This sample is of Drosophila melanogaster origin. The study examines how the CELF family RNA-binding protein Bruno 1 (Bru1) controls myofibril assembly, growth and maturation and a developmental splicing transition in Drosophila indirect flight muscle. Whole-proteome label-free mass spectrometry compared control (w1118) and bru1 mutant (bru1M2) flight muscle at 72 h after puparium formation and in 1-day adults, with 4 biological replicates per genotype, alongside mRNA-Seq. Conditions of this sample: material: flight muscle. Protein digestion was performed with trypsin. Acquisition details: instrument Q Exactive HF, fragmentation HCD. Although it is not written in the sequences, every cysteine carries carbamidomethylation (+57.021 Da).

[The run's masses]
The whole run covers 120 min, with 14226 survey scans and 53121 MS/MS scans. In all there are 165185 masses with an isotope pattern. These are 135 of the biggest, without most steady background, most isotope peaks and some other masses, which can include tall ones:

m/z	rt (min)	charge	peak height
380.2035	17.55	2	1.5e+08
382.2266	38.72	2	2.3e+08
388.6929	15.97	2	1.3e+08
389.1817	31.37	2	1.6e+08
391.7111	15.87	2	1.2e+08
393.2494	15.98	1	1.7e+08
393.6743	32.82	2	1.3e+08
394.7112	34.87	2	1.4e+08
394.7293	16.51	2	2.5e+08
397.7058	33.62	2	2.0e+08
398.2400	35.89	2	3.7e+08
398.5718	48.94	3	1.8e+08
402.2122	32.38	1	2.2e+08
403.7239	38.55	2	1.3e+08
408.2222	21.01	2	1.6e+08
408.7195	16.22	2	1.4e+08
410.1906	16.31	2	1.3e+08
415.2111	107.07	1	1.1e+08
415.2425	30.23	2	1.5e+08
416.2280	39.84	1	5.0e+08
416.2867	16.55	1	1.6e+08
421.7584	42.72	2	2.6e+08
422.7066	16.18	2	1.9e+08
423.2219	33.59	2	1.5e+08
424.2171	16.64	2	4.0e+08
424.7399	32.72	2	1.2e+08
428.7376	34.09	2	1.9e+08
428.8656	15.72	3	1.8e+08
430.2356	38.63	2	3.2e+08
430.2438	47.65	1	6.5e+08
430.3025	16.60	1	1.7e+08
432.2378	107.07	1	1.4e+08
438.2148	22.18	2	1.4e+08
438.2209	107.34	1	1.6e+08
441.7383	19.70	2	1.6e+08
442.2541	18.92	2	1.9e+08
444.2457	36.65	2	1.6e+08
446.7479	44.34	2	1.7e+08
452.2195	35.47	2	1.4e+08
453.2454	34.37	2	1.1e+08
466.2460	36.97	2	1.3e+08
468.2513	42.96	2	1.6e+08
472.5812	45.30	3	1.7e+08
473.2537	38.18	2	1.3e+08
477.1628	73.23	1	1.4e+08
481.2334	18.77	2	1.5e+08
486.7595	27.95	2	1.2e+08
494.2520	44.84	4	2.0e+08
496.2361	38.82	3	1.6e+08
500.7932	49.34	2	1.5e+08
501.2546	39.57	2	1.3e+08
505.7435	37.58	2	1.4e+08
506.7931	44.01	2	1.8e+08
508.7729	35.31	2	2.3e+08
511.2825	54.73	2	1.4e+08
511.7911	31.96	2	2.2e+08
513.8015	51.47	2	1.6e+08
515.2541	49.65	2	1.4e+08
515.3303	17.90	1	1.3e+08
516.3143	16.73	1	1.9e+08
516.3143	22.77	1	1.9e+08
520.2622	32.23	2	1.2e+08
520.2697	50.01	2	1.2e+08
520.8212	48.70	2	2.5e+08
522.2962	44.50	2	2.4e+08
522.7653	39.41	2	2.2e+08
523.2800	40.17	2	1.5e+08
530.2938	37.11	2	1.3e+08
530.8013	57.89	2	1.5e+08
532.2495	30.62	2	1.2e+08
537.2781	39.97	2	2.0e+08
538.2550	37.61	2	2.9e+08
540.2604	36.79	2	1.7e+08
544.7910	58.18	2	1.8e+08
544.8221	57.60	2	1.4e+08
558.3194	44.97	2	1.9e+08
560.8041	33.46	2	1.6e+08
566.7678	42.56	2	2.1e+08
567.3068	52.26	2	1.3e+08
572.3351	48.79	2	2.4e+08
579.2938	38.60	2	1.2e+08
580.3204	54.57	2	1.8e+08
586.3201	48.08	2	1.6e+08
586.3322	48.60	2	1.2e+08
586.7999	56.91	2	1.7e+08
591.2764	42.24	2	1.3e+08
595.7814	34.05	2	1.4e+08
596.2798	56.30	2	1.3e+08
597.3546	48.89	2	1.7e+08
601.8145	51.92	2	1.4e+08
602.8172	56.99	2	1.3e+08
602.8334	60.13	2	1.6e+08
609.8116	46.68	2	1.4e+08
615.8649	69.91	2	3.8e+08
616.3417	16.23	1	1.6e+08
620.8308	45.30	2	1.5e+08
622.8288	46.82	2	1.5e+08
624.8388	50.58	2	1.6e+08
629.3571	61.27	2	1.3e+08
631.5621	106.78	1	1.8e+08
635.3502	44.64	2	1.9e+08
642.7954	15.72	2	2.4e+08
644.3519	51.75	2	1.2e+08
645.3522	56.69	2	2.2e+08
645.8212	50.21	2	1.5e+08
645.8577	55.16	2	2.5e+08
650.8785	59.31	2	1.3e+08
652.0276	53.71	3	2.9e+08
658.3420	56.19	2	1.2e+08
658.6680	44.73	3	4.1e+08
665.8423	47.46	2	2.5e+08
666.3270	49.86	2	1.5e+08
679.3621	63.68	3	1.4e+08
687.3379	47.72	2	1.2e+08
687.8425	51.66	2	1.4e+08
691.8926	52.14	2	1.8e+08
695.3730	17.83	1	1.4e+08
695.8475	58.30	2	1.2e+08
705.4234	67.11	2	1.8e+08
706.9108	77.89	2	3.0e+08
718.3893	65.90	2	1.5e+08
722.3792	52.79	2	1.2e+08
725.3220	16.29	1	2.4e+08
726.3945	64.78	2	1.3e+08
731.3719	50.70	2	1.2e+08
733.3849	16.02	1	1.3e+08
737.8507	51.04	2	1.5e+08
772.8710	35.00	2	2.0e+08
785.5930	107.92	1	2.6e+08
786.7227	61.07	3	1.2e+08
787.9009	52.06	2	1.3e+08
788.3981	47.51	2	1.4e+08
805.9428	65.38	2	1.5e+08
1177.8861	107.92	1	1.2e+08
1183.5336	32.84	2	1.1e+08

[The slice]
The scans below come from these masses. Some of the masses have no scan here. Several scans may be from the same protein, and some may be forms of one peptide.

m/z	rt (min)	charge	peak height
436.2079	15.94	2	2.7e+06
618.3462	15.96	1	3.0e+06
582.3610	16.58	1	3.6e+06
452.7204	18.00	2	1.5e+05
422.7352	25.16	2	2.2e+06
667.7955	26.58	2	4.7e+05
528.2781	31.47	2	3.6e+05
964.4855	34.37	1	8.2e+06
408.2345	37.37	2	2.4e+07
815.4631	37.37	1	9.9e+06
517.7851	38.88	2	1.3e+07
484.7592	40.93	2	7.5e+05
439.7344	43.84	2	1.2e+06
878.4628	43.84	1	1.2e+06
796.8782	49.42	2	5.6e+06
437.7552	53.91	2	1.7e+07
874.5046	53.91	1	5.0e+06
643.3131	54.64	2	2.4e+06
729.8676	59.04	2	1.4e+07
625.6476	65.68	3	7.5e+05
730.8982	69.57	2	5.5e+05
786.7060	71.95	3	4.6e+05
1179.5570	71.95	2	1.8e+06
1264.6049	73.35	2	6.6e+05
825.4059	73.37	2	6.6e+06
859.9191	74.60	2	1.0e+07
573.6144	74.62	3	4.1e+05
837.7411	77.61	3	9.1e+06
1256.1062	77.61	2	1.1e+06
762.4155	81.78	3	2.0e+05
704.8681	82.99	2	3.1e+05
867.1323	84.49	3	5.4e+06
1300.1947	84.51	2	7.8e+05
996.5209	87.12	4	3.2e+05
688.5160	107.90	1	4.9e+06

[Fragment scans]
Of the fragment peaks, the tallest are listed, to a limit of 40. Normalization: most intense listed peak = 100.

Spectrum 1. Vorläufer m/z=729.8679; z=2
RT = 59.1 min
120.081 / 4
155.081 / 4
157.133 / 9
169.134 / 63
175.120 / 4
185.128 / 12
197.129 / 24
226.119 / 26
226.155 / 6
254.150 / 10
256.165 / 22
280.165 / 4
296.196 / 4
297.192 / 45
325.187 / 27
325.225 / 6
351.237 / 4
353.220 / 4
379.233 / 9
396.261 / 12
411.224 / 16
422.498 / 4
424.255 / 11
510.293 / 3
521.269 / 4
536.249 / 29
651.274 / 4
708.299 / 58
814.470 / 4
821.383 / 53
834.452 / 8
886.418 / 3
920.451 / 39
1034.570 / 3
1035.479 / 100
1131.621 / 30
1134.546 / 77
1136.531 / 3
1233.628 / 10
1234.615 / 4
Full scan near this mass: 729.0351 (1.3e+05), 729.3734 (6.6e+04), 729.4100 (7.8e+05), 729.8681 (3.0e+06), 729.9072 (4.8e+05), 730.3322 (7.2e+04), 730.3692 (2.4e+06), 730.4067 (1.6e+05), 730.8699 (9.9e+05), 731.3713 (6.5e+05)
Plausible peptides:
#1 AGPVVDVLGDEMTR	99%
Source protein: Isocitrate dehydrogenase [NADP] (Idh, B7Z0E0)
Fragment matches:
175.12 → y(1)
536.25 → y(4)
651.27 → y(5)
708.30 → y(6)
821.38 → y(7)
920.45 → y(8)
1035.48 → y(9)
1134.55 → y(10)
226.12 → b(3)
325.19 → b(4)
424.26 → b(5)
521.27 → b(6)-H2O
297.19 → a(4)
396.26 → a(5)
155.08 → int(GP)
169.13 → int(PV-CO)
197.13 → int(PV)
254.15 → int(GPV)
296.20 → int(PVV)
353.22 → int(GPVV)
411.22 → int(PVVD)
510.29 → int(PVVDV)

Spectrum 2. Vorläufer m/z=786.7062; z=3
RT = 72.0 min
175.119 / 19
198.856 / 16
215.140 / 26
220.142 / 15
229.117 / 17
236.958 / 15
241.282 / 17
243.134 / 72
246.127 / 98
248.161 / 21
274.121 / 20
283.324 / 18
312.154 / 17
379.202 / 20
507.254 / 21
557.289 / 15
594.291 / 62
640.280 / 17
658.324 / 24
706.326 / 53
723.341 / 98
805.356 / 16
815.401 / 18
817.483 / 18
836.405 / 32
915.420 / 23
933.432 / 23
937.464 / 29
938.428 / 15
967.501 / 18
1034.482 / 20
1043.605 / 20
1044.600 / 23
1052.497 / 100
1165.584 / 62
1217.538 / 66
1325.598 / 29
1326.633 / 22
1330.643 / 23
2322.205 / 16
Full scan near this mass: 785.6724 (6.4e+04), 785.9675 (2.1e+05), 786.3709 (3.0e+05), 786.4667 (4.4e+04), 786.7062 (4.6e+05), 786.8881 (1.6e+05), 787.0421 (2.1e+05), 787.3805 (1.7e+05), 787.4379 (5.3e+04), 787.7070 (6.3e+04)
Plausible peptides:
#1 QFADTLEQVCIDTIESGAMTK as its M+1 isotope	99%
Source protein: Isocitrate dehydrogenase [NADP] (Idh, B7Z0E0)
Fragment matches:
248.16 → y(2)
379.20 → y(3)
507.25 → y(5)
594.29 → y(6)
723.34 → y(7)
836.41 → y(8)
937.46 → y(9)
1052.50 → y(10)
1165.58 → y(11)
1325.60 → y(12)
933.43 → b(8)
1034.48 → y(10)-H2O
658.32 → b(6)-H2O
915.42 → b(8)-H2O
215.14 → int(TL)
229.12 → int(ID)
243.13 → int(LE)
246.13 → int(CI-CO)
274.12 → int(CI)

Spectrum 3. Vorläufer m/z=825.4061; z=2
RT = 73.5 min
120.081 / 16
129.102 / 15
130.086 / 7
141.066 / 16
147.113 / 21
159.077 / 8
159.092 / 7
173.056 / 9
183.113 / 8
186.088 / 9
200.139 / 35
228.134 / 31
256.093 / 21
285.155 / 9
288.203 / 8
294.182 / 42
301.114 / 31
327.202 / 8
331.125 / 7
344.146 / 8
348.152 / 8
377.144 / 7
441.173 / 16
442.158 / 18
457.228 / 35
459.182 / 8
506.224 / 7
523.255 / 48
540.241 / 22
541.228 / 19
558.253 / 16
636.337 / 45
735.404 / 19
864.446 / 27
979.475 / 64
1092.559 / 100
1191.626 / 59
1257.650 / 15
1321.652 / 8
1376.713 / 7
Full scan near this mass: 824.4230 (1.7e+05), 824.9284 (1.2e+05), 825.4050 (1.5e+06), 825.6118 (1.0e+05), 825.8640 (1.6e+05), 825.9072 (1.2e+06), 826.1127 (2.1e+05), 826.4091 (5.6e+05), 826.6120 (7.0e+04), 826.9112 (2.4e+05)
Plausible peptides:
#1 GTDGQVIDEVINDFK	99%
Source protein: Isocitrate dehydrogenase [NADP] (Idh, B7Z0E0)
Fragment matches:
147.11 → y(1)
294.18 → y(2)
523.26 → y(4)
636.34 → y(5)
735.40 → y(6)
864.45 → y(7)
979.48 → y(8)
1092.56 → y(9)
1191.63 → y(10)
1376.71 → y(12)
159.08 → b(2)
331.13 → b(4)
459.18 → b(5)
558.25 → b(6)
129.10 → y(1)-H2O
130.09 → y(1)-NH3
506.22 → y(4)-NH3
141.07 → b(2)-H2O
256.09 → b(3)-H2O
441.17 → b(5)-H2O
442.16 → b(5)-NH3
540.24 → b(6)-H2O
541.23 → b(6)-NH3
173.06 → int(DG)
186.09 → int(GQ)
200.14 → int(QV-CO)
228.13 → int(QV)
285.16 → int(GQV)
301.11 → int(DGQ)
327.20 → int(VIN)
344.15 → int(DEV)
377.14 → int(NDF)
457.23 → int(VIDE)
120.08 → F immonium

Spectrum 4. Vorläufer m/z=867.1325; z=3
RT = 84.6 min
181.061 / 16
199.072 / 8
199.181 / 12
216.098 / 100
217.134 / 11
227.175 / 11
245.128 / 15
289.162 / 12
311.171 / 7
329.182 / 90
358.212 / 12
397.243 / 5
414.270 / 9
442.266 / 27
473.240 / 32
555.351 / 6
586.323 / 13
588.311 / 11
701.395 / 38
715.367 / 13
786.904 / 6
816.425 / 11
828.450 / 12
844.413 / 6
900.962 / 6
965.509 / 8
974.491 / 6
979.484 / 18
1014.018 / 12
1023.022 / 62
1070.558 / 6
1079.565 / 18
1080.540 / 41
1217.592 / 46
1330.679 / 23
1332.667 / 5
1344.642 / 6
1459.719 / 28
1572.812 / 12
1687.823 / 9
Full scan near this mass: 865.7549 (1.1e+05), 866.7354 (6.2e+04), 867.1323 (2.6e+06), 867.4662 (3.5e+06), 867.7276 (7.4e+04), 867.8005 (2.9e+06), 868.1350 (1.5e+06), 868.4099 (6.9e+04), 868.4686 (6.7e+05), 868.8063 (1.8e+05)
Plausible peptides:
#1 SQLILPFLDIELHTYDLGIENR	99%
Source protein: Isocitrate dehydrogenase [NADP] (Idh, B7Z0E0)
Fragment matches:
289.16 → y(2)
588.31 → y(5)
701.40 → y(6)
816.43 → y(7)
979.48 → y(8)
1080.54 → y(9)
1217.59 → y(10)
1330.68 → y(11)
1459.72 → y(12)
1572.81 → y(13)
786.90 → y(13)^2+
1687.82 → y(14)
844.41 → y(14)^2+
900.96 → y(15)^2+
974.49 → y(16)^2+
1023.02 → y(17)^2+
1079.57 → y(18)^2+
216.10 → b(2)
329.18 → b(3)
442.27 → b(4)
555.35 → b(5)
1014.02 → y(17)-H2O^2+
1070.56 → y(18)-H2O^2+
199.07 → b(2)-NH3
311.17 → b(3)-H2O
414.27 → a(4)
199.18 → int(LI-CO)
217.13 → int(PF-CO)
227.18 → int(LI)
245.13 → int(PF)
358.21 → int(LPF)
473.24 → int(PFLD)
586.32 → int(PFLDI)
715.37 → int(PFLDIE)

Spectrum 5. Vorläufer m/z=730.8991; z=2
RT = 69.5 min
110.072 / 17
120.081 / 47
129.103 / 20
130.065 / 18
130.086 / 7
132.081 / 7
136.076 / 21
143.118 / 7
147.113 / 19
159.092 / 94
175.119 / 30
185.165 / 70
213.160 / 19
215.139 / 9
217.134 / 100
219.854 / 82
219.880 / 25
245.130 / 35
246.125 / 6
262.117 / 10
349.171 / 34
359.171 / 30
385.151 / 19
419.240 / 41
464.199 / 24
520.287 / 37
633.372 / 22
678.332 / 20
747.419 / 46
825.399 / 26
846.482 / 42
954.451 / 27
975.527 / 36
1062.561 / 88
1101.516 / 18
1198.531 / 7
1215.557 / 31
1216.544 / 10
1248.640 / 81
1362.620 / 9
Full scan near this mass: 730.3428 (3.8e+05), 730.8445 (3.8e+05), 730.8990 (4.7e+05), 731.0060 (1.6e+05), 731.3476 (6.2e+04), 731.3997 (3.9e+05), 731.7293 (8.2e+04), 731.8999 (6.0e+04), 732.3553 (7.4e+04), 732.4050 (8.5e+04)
Plausible peptides:
#1 IVWSEVNLTPFR	99%
Source protein: RNA helicase (DmRH5, Q8MZI3)
Fragment matches:
175.12 → y(1)
419.24 → y(3)
520.29 → y(4)
633.37 → y(5)
747.42 → y(6)
846.48 → y(7)
975.53 → y(8)
1062.56 → y(9)
1248.64 → y(10)
213.16 → b(2)
185.17 → a(2)
215.14 → int(LT)
217.13 → int(PF-CO)
245.13 → int(PF)
120.08 → F immonium
159.09 → W immonium

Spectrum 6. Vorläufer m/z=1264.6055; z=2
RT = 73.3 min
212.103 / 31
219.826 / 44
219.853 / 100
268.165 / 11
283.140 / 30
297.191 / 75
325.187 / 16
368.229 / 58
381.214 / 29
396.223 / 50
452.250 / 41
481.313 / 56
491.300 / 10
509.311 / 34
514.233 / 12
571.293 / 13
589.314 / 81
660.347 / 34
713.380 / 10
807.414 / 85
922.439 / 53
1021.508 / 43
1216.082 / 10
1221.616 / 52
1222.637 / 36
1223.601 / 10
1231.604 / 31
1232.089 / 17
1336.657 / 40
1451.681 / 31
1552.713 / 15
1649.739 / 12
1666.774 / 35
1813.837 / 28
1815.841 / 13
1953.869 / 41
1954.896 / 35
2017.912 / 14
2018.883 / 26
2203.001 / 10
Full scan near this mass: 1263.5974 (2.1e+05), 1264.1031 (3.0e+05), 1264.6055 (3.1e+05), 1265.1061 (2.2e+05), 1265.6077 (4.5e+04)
Plausible peptides:
#1 GPGIALGM[Oxidation]FNTDDSIVDFAHASFK as its M+2 isotope	99%
Source protein: Isocitrate dehydrogenase [NADP] (Idh, B7Z0E0)
Fragment matches:
381.21 → y(3)
452.25 → y(4)
589.31 → y(5)
660.35 → y(6)
807.41 → y(7)
922.44 → y(8)
1021.51 → y(9)
1221.62 → y(11)
1336.66 → y(12)
1451.68 → y(13)
1552.71 → y(14)
1666.77 → y(15)
1813.84 → y(16)
2017.91 → y(18)
212.10 → b(3)
325.19 → b(4)
396.22 → b(5)
509.31 → b(6)
571.29 → y(5)-H2O
1649.74 → y(15)-NH3
491.30 → b(6)-H2O
297.19 → a(4)
368.23 → a(5)
481.31 → a(6)
1231.60 → p-CH4SO^2+
268.17 → int(PGI)

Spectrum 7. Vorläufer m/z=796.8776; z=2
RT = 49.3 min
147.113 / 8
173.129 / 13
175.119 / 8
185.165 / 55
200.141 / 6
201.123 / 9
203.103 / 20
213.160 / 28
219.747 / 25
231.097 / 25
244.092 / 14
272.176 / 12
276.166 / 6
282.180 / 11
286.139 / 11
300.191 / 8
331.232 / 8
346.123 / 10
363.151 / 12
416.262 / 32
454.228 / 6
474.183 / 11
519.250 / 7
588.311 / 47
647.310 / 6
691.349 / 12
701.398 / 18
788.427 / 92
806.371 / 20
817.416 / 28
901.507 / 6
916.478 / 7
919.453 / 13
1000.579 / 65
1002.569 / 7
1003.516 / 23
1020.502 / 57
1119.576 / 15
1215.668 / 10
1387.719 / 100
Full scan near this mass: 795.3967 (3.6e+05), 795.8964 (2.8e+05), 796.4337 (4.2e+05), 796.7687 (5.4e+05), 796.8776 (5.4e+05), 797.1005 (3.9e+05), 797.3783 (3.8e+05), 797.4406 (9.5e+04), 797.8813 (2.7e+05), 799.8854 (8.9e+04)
Plausible peptides:
#1 TEDQVTIDCAEAIK	99%
Source protein: Isocitrate dehydrogenase [NADP] (Idh, B7Z0E0)
Fragment matches:
147.11 → y(1)
331.23 → y(3)
691.35 → y(6)
806.37 → y(7)
919.45 → y(8)
1020.50 → y(9)
1119.58 → y(10)
231.10 → b(2)
346.12 → b(3)
474.18 → b(4)
203.10 → a(2)

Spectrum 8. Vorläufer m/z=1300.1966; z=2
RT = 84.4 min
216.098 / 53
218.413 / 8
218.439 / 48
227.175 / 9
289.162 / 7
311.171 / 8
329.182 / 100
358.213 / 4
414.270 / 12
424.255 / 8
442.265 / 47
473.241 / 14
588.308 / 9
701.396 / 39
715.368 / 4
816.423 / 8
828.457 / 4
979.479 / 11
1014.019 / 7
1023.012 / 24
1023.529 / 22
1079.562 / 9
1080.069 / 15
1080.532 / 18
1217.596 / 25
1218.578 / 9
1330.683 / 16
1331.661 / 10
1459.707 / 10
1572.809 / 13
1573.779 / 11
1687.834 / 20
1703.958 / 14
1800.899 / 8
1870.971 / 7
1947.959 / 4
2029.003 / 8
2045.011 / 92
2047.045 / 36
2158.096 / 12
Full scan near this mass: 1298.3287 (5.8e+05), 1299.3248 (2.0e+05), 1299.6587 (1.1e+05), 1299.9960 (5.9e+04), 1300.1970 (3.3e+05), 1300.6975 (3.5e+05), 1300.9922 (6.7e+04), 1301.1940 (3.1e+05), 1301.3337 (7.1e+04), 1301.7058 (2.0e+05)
Same neutral mass as scan 4, in a different charge state and at about the same time. Recurring here: scan 4's y(9), y(10), y(11), y(12), y(13), y(14), y(17)^2+ and y(18)^2+.
Plausible peptides:
#1 SQLILPFLDIELHTYDLGIENR	99%
Source protein: Isocitrate dehydrogenase [NADP] (Idh, B7Z0E0)
Fragment matches:
289.16 → y(2)
588.31 → y(5)
701.40 → y(6)
816.42 → y(7)
979.48 → y(8)
1080.53 → y(9)
1217.60 → y(10)
1330.68 → y(11)
1459.71 → y(12)
1572.81 → y(13)
1687.83 → y(14)
1800.90 → y(15)
1947.96 → y(16)
2045.01 → y(17)
1023.01 → y(17)^2+
2158.10 → y(18)
1079.56 → y(18)^2+
216.10 → b(2)
329.18 → b(3)
442.27 → b(4)
1014.02 → y(17)-H2O^2+
311.17 → b(3)-H2O
424.26 → b(4)-H2O
414.27 → a(4)
227.18 → int(LI)
358.21 → int(LPF)
473.24 → int(PFLD)
715.37 → int(PFLDIE)
1080.07 → y(18)^2+ 13C

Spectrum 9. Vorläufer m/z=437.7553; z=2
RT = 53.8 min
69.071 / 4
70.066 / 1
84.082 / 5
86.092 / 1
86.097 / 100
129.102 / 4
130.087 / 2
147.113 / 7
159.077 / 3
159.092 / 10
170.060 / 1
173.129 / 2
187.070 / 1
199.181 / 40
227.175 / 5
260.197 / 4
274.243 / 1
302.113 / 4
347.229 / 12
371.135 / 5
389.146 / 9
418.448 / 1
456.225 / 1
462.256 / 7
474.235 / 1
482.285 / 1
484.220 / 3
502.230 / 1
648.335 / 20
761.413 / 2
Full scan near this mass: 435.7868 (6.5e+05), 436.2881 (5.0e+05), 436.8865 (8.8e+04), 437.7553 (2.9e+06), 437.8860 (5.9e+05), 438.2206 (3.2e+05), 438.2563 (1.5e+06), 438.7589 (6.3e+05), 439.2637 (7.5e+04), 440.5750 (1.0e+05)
Plausible peptides:
#1 IIWDSIK	99%
Source protein: Isocitrate dehydrogenase [NADP] (Idh, B7Z0E0)
Fragment matches:
147.11 → y(1)
260.20 → y(2)
347.23 → y(3)
462.26 → y(4)
648.34 → y(5)
761.41 → y(6)
227.18 → b(2)
129.10 → y(1)-H2O
130.09 → y(1)-NH3
199.18 → a(2)
302.11 → int(WD)
371.14 → int(WDS-H2O)
389.15 → int(WDS)
502.23 → int(IWDS)
84.08 → K-NH3 immonium
86.10 → L/I immonium
159.09 → W immonium

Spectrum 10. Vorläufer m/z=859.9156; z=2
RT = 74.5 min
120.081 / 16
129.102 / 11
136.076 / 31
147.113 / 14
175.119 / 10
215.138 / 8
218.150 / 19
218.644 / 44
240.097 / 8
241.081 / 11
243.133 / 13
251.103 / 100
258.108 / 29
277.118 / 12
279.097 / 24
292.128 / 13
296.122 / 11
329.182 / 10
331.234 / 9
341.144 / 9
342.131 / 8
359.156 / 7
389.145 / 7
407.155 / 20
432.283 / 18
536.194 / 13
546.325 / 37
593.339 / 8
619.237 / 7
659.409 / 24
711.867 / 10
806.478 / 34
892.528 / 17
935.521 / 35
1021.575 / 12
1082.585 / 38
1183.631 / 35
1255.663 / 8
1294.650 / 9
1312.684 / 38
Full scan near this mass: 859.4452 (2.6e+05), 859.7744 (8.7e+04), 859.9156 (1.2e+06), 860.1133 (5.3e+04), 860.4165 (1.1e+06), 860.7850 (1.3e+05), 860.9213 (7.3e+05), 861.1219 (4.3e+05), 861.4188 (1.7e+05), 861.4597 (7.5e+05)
Plausible peptides:
#1 DYQETFEFINTLAK	99%
Source protein: Isocitrate dehydrogenase [NADP] (Idh, B7Z0E0)
Fragment matches:
147.11 → y(1)
218.15 → y(2)
331.23 → y(3)
432.28 → y(4)
546.33 → y(5)
659.41 → y(6)
806.48 → y(7)
935.52 → y(8)
1082.59 → y(9)
1183.63 → y(10)
1312.68 → y(11)
279.10 → b(2)
407.16 → b(3)
536.19 → b(4)
129.10 → y(1)-H2O
1294.65 → y(11)-H2O
711.87 → y(12)-H2O^2+
389.15 → b(3)-H2O
619.24 → b(5)-H2O
251.10 → a(2)
215.14 → int(TL)
240.10 → int(QE-H2O)
258.11 → int(QE)
277.12 → int(FE)
292.13 → int(YQ)
329.18 → int(INT)
341.14 → int(QET-H2O)
359.16 → int(QET)
120.08 → F immonium
136.08 → Y immonium

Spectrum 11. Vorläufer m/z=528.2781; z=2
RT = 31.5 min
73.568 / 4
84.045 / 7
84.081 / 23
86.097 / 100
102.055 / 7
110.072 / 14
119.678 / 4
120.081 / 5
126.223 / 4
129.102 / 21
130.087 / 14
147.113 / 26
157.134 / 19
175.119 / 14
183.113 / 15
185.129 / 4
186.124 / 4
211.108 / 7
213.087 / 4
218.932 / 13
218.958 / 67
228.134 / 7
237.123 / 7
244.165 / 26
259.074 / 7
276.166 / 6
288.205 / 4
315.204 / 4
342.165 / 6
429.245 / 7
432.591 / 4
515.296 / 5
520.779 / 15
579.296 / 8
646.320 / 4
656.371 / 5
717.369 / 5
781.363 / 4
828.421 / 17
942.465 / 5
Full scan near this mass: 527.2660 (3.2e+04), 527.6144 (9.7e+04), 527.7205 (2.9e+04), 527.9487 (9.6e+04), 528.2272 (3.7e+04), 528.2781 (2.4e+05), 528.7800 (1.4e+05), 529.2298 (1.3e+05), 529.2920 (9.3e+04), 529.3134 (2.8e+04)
Plausible peptides:
#1 LNGDQVNAPK	99%
Source protein: GH09623p (Dmel\CG6330, Q9VBA0)
Fragment matches:
147.11 → y(1)
244.17 → y(2)
315.20 → y(3)
429.25 → y(4)
656.37 → y(6)
828.42 → y(8)
942.47 → y(9)
228.13 → b(2)
129.10 → y(1)-H2O
130.09 → y(1)-NH3
211.11 → b(2)-NH3
84.05 → Q-NH3 immonium
84.08 → K-NH3 immonium
86.10 → L/I immonium

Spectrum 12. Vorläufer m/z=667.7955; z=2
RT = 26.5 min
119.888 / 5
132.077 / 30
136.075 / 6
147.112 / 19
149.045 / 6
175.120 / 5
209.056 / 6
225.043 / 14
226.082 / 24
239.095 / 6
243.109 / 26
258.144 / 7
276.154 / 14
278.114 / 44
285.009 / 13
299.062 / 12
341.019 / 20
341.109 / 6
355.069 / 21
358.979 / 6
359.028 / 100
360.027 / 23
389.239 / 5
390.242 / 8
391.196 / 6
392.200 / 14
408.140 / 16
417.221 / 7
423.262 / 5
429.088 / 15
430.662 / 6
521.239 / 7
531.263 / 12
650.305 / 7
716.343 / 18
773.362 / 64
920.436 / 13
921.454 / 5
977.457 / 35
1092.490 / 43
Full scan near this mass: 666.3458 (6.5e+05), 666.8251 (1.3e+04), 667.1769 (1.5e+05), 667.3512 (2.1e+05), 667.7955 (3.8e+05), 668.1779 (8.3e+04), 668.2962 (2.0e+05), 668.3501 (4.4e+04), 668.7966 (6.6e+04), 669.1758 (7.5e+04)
Plausible peptides:
#1 NQDGFGGQNGGQR	99%
Source protein: RNA helicase (DmRH5, Q8MZI3)
Fragment matches:
175.12 → y(1)
417.22 → y(4)
531.26 → y(5)
716.34 → y(7)
773.36 → y(8)
920.44 → y(9)
977.46 → y(10)
1092.49 → y(11)
243.11 → b(2)
226.08 → b(2)-NH3
341.11 → b(3)-NH3

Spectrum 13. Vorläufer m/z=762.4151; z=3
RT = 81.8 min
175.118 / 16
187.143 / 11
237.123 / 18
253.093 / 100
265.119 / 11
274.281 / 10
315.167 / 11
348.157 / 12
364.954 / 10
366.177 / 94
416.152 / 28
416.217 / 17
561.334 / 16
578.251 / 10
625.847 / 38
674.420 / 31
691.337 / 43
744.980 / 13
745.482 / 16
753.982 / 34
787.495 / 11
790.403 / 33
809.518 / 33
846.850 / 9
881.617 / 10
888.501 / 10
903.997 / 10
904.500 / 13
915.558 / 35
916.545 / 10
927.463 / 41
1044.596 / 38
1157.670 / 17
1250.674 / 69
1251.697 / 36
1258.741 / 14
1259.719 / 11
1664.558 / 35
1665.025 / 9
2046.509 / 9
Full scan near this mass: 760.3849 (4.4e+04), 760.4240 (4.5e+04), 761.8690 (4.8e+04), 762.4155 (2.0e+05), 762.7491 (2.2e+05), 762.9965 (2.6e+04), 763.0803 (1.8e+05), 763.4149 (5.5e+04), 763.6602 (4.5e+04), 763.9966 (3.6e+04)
Plausible peptides:
#1 DHLLGSGILEPLLHVLSNSDR	90%
Source protein: Importin subunit alpha (Kap-alpha1, O76521)
Fragment matches:
175.12 → y(1)
578.25 → y(5)
691.34 → y(6)
790.40 → y(7)
927.46 → y(8)
1250.67 → y(11)
625.85 → y(11)^2+
904.00 → y(17)^2+
253.09 → b(2)
366.18 → b(3)
888.50 → b(9)-H2O
315.17 → int(LSN)
904.50 → y(17)^2+ 13C

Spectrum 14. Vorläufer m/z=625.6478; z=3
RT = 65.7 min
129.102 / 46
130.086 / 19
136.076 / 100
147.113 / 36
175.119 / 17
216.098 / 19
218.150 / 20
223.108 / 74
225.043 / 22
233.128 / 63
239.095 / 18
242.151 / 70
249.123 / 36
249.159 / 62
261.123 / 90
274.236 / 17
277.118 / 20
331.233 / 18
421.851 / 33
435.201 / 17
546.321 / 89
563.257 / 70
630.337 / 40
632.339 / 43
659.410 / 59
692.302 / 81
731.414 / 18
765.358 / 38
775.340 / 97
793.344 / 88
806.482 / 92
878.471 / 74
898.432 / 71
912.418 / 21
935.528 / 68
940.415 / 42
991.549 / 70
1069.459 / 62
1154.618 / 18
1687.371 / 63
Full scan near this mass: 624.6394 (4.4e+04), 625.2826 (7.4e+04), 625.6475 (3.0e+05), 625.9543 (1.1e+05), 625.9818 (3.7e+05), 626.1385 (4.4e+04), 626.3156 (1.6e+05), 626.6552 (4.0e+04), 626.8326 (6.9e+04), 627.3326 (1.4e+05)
Relative to scan 10, this peptide measures about 156.10 Da heavier. Shared peaks include scan 10's y(1), y(2), y(3), y(5), y(6), y(7) and y(8). Shifted by that mass: scan 10's b(2) to 435.20 (b(3) here), b(3) to 563.26 (b(4) here), b(4) to 692.30 (b(5) here).
Plausible peptides:
#1 RDYQETFEFINTLAK	99%
Source protein: Isocitrate dehydrogenase [NADP] (Idh, B7Z0E0)
Fragment matches:
147.11 → y(1)
218.15 → y(2)
331.23 → y(3)
546.32 → y(5)
659.41 → y(6)
806.48 → y(7)
935.53 → y(8)
435.20 → b(3)
563.26 → b(4)
692.30 → b(5)
793.34 → b(6)
940.42 → b(7)
1069.46 → b(8)
129.10 → y(1)-H2O
130.09 → y(1)-NH3
775.34 → b(6)-H2O
765.36 → a(6)
912.42 → a(7)
216.10 → int(NT)
249.12 → int(TF)
277.12 → int(FE)
136.08 → Y immonium

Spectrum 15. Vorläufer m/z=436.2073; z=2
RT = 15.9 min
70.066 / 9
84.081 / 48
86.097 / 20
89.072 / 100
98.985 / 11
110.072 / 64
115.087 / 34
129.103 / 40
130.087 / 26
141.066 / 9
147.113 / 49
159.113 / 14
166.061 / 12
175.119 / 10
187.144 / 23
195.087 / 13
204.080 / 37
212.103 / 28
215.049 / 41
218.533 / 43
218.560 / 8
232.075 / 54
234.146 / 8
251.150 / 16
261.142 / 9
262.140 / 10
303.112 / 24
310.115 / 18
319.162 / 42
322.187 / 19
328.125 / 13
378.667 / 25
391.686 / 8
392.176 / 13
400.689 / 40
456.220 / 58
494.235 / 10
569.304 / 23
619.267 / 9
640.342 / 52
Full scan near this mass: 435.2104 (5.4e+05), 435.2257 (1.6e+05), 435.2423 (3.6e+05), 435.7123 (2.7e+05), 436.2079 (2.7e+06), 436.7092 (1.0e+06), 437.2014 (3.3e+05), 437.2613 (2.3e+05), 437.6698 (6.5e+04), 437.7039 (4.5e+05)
Plausible peptides:
#1 ACAIHGDK	99%
Source protein: RNA helicase (DmRH5, Q8MZI3)
Fragment matches:
147.11 → y(1)
262.14 → y(2)
319.16 → y(3)
456.22 → y(4)
569.30 → y(5)
640.34 → y(6)
400.69 → y(7)^2+
232.08 → b(2)
303.11 → b(3)
129.10 → y(1)-H2O
130.09 → y(1)-NH3
391.69 → y(7)-H2O^2+
392.18 → y(7)-NH3^2+
204.08 → a(2)
195.09 → int(HG)
251.15 → int(IH)
310.12 → int(HGD)
322.19 → int(AIH)
84.08 → K-NH3 immonium
86.10 → L/I immonium
110.07 → H immonium

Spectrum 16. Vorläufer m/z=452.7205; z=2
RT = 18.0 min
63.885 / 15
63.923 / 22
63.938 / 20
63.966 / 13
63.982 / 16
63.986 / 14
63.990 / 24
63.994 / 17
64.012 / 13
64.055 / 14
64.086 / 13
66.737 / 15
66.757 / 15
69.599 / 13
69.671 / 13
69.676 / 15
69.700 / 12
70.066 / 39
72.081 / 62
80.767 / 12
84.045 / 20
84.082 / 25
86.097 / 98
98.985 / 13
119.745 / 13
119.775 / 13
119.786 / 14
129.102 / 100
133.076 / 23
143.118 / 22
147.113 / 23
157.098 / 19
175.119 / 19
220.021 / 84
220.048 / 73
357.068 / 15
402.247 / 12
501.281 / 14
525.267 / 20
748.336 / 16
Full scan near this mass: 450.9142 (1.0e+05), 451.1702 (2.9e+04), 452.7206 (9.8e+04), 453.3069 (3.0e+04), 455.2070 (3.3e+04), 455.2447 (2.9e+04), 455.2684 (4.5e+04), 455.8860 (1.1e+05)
Plausible peptides:
#1 GVSCTQPR	30%
Source protein: ATP-dependent RNA helicase DHX15 homolog (Dhx15, Q7K3M5), if the peptide is right
Fragment matches:
175.12 → y(1)
501.28 → y(4)
748.34 → y(6)
157.10 → b(2)
129.10 → a(2)
70.07 → P immonium
72.08 → V immonium
84.05 → Q-NH3 immonium

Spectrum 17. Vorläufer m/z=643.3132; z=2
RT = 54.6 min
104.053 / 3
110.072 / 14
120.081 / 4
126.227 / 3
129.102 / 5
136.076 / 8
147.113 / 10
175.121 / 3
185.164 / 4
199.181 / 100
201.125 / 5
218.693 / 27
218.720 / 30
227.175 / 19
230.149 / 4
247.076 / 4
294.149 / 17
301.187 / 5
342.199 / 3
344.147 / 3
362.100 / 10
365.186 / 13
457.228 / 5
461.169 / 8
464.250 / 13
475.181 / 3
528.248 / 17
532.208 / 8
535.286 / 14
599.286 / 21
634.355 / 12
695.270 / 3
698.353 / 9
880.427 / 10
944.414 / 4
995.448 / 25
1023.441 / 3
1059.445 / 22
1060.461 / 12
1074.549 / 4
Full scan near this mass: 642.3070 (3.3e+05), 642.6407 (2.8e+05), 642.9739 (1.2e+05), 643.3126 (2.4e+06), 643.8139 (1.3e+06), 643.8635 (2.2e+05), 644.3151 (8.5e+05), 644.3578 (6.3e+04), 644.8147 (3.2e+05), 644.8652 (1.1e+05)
Plausible peptides:
#1 LIDDMVAYAM[Oxidation]K	99%
Source protein: Isocitrate dehydrogenase [NADP] (Idh, B7Z0E0)
Fragment matches:
147.11 → y(1)
294.15 → y(2)
365.19 → y(3)
528.25 → y(4)
599.29 → y(5)
698.35 → y(6)
944.41 → y(8)
1059.45 → y(9)
227.18 → b(2)
342.20 → b(3)
457.23 → b(4)
129.10 → y(1)-H2O
230.15 → y(2)-CH4SO
301.19 → y(3)-CH4SO
464.25 → y(4)-CH4SO
535.29 → y(5)-CH4SO
634.36 → y(6)-CH4SO
880.43 → y(8)-CH4SO
995.45 → y(9)-CH4SO
199.18 → a(2)
247.08 → int(DM)
344.15 → int(IDD)
362.10 → int(DDM)
461.17 → int(DDMV)
104.05 → M immonium
136.08 → Y immonium

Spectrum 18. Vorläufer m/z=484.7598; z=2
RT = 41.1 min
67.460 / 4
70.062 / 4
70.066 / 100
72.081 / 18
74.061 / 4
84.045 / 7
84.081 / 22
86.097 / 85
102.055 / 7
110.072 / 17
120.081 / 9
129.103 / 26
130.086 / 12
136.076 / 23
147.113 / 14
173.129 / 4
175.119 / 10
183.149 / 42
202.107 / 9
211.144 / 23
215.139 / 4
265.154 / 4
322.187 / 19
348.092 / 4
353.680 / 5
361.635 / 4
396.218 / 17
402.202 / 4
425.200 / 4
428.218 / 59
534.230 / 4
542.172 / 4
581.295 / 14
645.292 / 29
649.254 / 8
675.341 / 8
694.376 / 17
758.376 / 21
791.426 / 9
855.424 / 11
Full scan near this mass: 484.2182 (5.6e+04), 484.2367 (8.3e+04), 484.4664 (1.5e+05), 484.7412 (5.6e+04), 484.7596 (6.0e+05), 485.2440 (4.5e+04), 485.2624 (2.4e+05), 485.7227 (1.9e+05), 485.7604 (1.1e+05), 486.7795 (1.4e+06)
Plausible peptides:
#1 LPLYM[Oxidation]STK	99%
Source protein: Isocitrate dehydrogenase [NADP] (Idh, B7Z0E0)
Fragment matches:
147.11 → y(1)
645.29 → y(5)
758.38 → y(6)
855.42 → y(7)
428.22 → y(7)^2+
211.14 → b(2)
129.10 → y(1)-H2O
130.09 → y(1)-NH3
581.30 → y(5)-CH4SO
694.38 → y(6)-CH4SO
791.43 → y(7)-CH4SO
396.22 → y(7)-CH4SO^2+
183.15 → a(2)
70.07 → P immonium
74.06 → T immonium
84.08 → K-NH3 immonium
86.10 → L/I immonium
136.08 → Y immonium

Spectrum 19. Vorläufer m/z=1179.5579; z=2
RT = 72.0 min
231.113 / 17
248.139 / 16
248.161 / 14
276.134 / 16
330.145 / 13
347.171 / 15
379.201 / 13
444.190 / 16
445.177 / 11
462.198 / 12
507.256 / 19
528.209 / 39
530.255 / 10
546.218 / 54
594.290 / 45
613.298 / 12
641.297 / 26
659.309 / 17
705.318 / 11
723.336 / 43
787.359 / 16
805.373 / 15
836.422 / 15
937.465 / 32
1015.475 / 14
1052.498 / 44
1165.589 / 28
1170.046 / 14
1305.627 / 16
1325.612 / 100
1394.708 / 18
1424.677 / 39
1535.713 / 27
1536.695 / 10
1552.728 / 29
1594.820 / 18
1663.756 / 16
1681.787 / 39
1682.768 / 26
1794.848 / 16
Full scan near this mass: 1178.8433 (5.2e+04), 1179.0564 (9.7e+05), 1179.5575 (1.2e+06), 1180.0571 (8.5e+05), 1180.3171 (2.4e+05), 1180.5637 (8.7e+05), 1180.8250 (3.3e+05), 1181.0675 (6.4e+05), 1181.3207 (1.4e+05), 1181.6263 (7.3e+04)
Plausible peptides:
#1 QFADTLEQVCIDTIESGAMTK as its M+1 isotope	99%
Source protein: Isocitrate dehydrogenase [NADP] (Idh, B7Z0E0)
Fragment matches:
248.16 → y(2)
379.20 → y(3)
507.26 → y(5)
594.29 → y(6)
723.34 → y(7)
836.42 → y(8)
937.47 → y(9)
1052.50 → y(10)
1165.59 → y(11)
1325.61 → y(12)
1424.68 → y(13)
1552.73 → y(14)
1681.79 → y(15)
1794.85 → y(16)
276.13 → b(2)
347.17 → b(3)
462.20 → b(4)
805.37 → b(7)
1305.63 → b(11)
705.32 → y(7)-H2O
1535.71 → y(14)-NH3
1663.76 → y(15)-H2O
330.15 → b(3)-NH3
444.19 → b(4)-H2O
445.18 → b(4)-NH3
546.22 → b(5)-NH3
659.31 → b(6)-NH3
787.36 → b(7)-H2O
1015.48 → b(9)-NH3
248.14 → a(2)
1170.05 → p-H2O^2+

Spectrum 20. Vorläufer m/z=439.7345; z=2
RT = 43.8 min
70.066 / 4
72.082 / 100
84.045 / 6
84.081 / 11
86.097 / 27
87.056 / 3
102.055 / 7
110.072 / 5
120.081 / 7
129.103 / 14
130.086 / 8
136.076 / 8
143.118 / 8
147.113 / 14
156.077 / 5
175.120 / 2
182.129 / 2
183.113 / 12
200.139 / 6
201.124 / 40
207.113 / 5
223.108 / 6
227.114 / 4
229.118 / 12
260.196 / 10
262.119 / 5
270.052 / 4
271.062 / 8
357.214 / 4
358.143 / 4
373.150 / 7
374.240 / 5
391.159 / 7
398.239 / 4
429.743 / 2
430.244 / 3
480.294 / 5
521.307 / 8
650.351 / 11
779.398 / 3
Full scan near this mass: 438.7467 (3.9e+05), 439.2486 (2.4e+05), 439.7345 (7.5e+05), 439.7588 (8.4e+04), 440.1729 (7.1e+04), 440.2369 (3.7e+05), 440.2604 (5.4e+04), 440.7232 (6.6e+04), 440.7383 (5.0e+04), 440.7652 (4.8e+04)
Plausible peptides:
#1 VEEFNLK	99%
Source protein: Isocitrate dehydrogenase [NADP] (Idh, B7Z0E0)
Fragment matches:
147.11 → y(1)
260.20 → y(2)
374.24 → y(3)
521.31 → y(4)
650.35 → y(5)
779.40 → y(6)
229.12 → b(2)
129.10 → y(1)-H2O
130.09 → y(1)-NH3
357.21 → y(3)-NH3
201.12 → a(2)
262.12 → int(FN)
373.15 → int(EFN-H2O)
391.16 → int(EFN)
72.08 → V immonium
84.05 → E-H2O immonium
84.08 → K-NH3 immonium
86.10 → L/I immonium
87.06 → N immonium
102.06 → E immonium
120.08 → F immonium

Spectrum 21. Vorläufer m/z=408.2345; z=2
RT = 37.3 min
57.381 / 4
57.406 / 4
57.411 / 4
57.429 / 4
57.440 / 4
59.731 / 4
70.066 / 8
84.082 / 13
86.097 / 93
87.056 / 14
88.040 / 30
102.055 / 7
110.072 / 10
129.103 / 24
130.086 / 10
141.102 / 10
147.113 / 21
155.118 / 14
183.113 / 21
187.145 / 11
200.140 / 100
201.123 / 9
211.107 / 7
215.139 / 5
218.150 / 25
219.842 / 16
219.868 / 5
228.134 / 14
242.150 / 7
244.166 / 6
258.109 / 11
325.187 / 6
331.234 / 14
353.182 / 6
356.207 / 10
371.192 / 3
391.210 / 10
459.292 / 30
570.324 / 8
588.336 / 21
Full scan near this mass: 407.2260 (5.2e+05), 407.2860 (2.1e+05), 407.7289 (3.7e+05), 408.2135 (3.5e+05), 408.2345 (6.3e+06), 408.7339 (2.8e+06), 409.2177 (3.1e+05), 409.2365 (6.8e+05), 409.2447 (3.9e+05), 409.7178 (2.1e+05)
Plausible peptides:
#1 NLEGALAK	99%
Source protein: Isocitrate dehydrogenase [NADP] (Idh, B7Z0E0)
Fragment matches:
147.11 → y(1)
218.15 → y(2)
331.23 → y(3)
459.29 → y(5)
588.34 → y(6)
228.13 → b(2)
129.10 → y(1)-H2O
130.09 → y(1)-NH3
201.12 → y(2)-NH3
570.32 → y(6)-H2O
211.11 → b(2)-NH3
87.06 → a(1)
200.14 → a(2)
242.15 → int(GAL)
258.11 → int(EGA)
371.19 → int(LEGA)
84.08 → K-NH3 immonium
86.10 → L/I immonium
102.06 → E immonium

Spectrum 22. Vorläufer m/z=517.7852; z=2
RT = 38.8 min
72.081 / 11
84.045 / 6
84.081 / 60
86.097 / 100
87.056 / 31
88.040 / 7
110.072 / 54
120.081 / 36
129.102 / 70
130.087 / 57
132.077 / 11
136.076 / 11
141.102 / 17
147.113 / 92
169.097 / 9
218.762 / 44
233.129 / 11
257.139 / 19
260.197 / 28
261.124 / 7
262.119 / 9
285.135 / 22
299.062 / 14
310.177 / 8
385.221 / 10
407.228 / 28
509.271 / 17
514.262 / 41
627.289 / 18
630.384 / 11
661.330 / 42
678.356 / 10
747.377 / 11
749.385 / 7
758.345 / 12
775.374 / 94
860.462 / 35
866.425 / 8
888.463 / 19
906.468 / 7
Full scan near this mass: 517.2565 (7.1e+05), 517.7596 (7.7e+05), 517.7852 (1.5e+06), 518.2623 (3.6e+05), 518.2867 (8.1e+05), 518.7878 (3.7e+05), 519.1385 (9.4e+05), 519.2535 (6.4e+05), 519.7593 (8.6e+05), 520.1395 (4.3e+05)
Relative to scan 20, the neutral mass is about 156.10 Da heavier. The peaks in common include that scan's y(1) and y(2). Shifted by that mass: scan 20's b(2) to 385.22 (b(3) here).
Plausible peptides:
#1 RVEEFNLK	99%
Source protein: Isocitrate dehydrogenase [NADP] (Idh, B7Z0E0)
Fragment matches:
147.11 → y(1)
260.20 → y(2)
385.22 → b(3)
514.26 → b(4)
661.33 → b(5)
775.37 → b(6)
888.46 → b(7)
129.10 → y(1)-H2O
130.09 → y(1)-NH3
758.35 → b(6)-NH3
747.38 → a(6)
860.46 → a(7)
509.27 → p-NH3^2+
262.12 → int(FN)
72.08 → V immonium
84.05 → E-H2O immonium
84.08 → K-NH3 immonium
86.10 → L/I immonium
87.06 → N immonium
120.08 → F immonium

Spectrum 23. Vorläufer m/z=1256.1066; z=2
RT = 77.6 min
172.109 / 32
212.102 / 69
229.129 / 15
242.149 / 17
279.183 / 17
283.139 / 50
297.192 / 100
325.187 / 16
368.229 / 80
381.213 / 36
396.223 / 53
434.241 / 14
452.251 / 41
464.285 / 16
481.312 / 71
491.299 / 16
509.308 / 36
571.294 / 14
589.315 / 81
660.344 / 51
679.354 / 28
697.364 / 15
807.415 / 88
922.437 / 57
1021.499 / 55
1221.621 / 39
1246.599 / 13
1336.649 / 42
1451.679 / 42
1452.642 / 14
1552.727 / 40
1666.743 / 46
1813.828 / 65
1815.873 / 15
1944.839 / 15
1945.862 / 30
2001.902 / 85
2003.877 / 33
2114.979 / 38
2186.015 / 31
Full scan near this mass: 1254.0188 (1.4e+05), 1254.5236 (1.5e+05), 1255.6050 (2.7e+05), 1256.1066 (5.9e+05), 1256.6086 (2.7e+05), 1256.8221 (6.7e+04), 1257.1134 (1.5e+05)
Plausible peptides:
#1 GPGIALGMFNTDDSIVDFAHASFK as its M+1 isotope	99%
Source protein: Isocitrate dehydrogenase [NADP] (Idh, B7Z0E0)
Fragment matches:
381.21 → y(3)
452.25 → y(4)
589.32 → y(5)
660.34 → y(6)
807.42 → y(7)
922.44 → y(8)
1021.50 → y(9)
1221.62 → y(11)
1336.65 → y(12)
1451.68 → y(13)
1552.73 → y(14)
1666.74 → y(15)
1813.83 → y(16)
2001.90 → y(18)
2114.98 → y(19)
2186.02 → y(20)
212.10 → b(3)
325.19 → b(4)
396.22 → b(5)
509.31 → b(6)
697.36 → b(8)
434.24 → y(4)-H2O
571.29 → y(5)-H2O
491.30 → b(6)-H2O
679.35 → b(8)-H2O
297.19 → a(4)
368.23 → a(5)
481.31 → a(6)
1246.60 → p-H2O^2+
242.15 → int(GIA)

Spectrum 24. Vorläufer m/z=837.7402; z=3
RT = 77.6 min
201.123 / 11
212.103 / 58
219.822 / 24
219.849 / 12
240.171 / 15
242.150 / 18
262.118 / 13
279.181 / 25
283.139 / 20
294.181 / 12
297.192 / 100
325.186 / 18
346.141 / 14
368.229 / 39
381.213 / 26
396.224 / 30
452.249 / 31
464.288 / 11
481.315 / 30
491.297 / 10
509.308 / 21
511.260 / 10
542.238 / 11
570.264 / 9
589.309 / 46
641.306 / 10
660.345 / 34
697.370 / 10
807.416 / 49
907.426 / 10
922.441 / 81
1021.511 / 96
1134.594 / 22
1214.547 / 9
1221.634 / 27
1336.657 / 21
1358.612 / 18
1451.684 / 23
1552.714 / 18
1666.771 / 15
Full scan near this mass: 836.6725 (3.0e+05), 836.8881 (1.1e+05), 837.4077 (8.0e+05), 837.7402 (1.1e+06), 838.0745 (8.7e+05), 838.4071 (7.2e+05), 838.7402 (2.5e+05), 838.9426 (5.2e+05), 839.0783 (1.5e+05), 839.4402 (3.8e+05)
Plausible peptides:
#1 GPGIALGMFNTDDSIVDFAHASFK as its M+1 isotope	99%
Source protein: Isocitrate dehydrogenase [NADP] (Idh, B7Z0E0)
Fragment matches:
294.18 → y(2)
381.21 → y(3)
452.25 → y(4)
589.31 → y(5)
660.35 → y(6)
807.42 → y(7)
922.44 → y(8)
1021.51 → y(9)
511.26 → y(9)^2+
1134.59 → y(10)
1221.63 → y(11)
1336.66 → y(12)
1451.68 → y(13)
1552.71 → y(14)
1666.77 → y(15)
907.43 → y(16)^2+
212.10 → b(3)
325.19 → b(4)
396.22 → b(5)
509.31 → b(6)
697.37 → b(8)
491.30 → b(6)-H2O
1358.61 → b(14)-H2O
297.19 → a(4)
368.23 → a(5)
481.32 → a(6)
201.12 → int(SI)
242.15 → int(GIA)
262.12 → int(FN)

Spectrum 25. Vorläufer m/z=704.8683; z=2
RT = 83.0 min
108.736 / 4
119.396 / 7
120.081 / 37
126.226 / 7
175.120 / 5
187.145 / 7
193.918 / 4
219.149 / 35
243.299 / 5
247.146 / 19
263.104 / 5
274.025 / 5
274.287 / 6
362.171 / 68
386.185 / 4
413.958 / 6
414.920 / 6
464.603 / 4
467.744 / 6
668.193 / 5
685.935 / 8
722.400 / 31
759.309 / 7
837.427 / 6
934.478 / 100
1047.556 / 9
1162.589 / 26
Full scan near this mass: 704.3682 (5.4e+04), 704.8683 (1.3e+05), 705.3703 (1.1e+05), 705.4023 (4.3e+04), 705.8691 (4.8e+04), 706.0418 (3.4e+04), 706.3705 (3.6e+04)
Plausible peptides:
#1 VFDLPDFLTWR	99%
Source protein: FGGY carbohydrate kinase domain-containing protein (Dmel\CG11594, Q9VZJ8)
Fragment matches:
175.12 → y(1)
722.40 → y(5)
837.43 → y(6)
934.48 → y(7)
467.74 → y(7)^2+
1047.56 → y(8)
1162.59 → y(9)
247.15 → b(2)
362.17 → b(3)
219.15 → a(2)
263.10 → int(FD)
120.08 → F immonium

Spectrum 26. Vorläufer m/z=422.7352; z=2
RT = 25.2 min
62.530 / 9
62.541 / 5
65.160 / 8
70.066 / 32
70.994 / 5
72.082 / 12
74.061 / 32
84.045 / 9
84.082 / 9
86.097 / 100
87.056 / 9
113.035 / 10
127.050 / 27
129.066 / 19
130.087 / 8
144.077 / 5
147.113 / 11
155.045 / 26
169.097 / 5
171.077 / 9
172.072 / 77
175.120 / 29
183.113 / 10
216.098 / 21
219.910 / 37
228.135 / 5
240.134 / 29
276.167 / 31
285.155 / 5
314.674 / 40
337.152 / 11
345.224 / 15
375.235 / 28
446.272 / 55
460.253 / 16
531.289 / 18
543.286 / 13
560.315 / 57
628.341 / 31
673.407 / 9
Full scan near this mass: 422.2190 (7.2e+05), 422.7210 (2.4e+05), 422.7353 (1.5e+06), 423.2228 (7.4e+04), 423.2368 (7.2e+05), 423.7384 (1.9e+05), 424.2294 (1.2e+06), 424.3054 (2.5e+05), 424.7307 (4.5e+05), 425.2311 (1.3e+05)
Plausible peptides:
#1 GNINAVTR	99%
Source protein: Isocitrate dehydrogenase [NADP] (Idh, B7Z0E0)
Fragment matches:
175.12 → y(1)
276.17 → y(2)
375.24 → y(3)
446.27 → y(4)
560.32 → y(5)
172.07 → b(2)
285.16 → b(3)
543.29 → y(5)-NH3
155.05 → b(2)-NH3
144.08 → a(2)
228.14 → int(NI)
72.08 → V immonium
74.06 → T immonium
86.10 → L/I immonium
87.06 → N immonium

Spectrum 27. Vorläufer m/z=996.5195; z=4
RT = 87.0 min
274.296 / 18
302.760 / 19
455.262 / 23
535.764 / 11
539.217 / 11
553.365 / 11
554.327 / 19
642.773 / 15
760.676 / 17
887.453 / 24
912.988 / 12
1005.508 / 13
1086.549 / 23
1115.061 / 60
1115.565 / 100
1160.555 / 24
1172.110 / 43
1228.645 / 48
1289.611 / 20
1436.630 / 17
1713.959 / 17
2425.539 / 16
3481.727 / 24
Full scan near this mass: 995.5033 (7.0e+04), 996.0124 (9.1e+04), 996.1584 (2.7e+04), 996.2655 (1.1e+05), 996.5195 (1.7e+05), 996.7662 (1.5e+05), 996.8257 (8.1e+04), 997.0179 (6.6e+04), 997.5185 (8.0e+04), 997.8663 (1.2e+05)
Plausible peptides:
#1 AVGNIVTGDDQQTQVILGYN[Deamidated]ALTCISHLLHSTAETIK as its M+1 isotope	60%
Source protein: Importin subunit alpha (Kap-alpha1, O76521), if the peptide is right
Fragment matches:
1005.51 → y(18)^2+
1115.57 → y(20)^2+
1172.11 → y(21)^2+
1228.65 → y(22)^2+
455.26 → b(5)
554.33 → b(6)

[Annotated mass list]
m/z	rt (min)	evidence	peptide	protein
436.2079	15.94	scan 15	ACAIHGDK	DmRH5
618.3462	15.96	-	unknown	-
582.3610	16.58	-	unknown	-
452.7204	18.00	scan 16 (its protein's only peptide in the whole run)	GVSCTQPR (only a guess)	Dhx15, if the peptide is right (rests on one peptide)
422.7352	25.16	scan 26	GNINAVTR	Idh
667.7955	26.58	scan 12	NQDGFGGQNGGQR	DmRH5
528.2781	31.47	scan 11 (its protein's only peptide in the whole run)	LNGDQVNAPK	GH09623p (Q9VBA0) (rests on one peptide)
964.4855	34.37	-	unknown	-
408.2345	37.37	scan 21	NLEGALAK	Idh
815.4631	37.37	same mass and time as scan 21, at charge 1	NLEGALAK	Idh
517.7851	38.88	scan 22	RVEEFNLK	Idh
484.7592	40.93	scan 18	LPLYM[Oxidation]STK	Idh
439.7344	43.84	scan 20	VEEFNLK	Idh
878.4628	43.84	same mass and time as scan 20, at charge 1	VEEFNLK	Idh
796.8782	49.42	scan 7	TEDQVTIDCAEAIK	Idh
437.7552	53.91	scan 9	IIWDSIK	Idh
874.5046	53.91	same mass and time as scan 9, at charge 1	IIWDSIK	Idh
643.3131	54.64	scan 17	LIDDMVAYAM[Oxidation]K	Idh
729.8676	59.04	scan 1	AGPVVDVLGDEMTR	Idh
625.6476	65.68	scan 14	RDYQETFEFINTLAK	Idh
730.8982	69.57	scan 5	IVWSEVNLTPFR	DmRH5
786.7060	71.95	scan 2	QFADTLEQVCIDTIESGAMTK as its M+1 isotope	Idh
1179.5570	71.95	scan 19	QFADTLEQVCIDTIESGAMTK as its M+1 isotope	Idh
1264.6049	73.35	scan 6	GPGIALGM[Oxidation]FNTDDSIVDFAHASFK as its M+2 isotope	Idh
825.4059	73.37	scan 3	GTDGQVIDEVINDFK	Idh
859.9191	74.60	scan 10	DYQETFEFINTLAK	Idh
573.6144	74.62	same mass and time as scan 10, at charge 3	DYQETFEFINTLAK	Idh
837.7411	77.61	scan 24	GPGIALGMFNTDDSIVDFAHASFK as its M+1 isotope	Idh
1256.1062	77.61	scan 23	GPGIALGMFNTDDSIVDFAHASFK as its M+1 isotope	Idh
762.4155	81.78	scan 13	DHLLGSGILEPLLHVLSNSDR	Kap-alpha1
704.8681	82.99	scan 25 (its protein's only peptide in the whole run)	VFDLPDFLTWR	FGGY carbohydrate kinase domain-containing protein (Q9VZJ8) (rests on one peptide)
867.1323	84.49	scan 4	SQLILPFLDIELHTYDLGIENR	Idh
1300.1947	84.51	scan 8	SQLILPFLDIELHTYDLGIENR	Idh
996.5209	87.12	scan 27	AVGNIVTGDDQQTQVILGYN[Deamidated]ALTCISHLLHSTAETIK as its M+1 isotope (uncertain)	Kap-alpha1, if the peptide is right
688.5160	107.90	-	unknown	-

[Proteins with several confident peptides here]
- Scans 1, 2, 3, 4, 6, 7, 8, 9, 10, 14, 17, 18, 19, 20, 21, 22, 23, 24 and 26: 15 peptides of Isocitrate dehydrogenase [NADP] (Idh, B7Z0E0). These scans cover residues 70-112, 115-128, 145-152, 221-259, 266-273, 311-321, 415-435 and 443-473 of its 479 residues.
- Scans 5, 12 and 15: 3 peptides of RNA helicase (DmRH5, Q8MZI3). These scans cover residues 84-96, 107-118 and 431-438 of its 818 residues.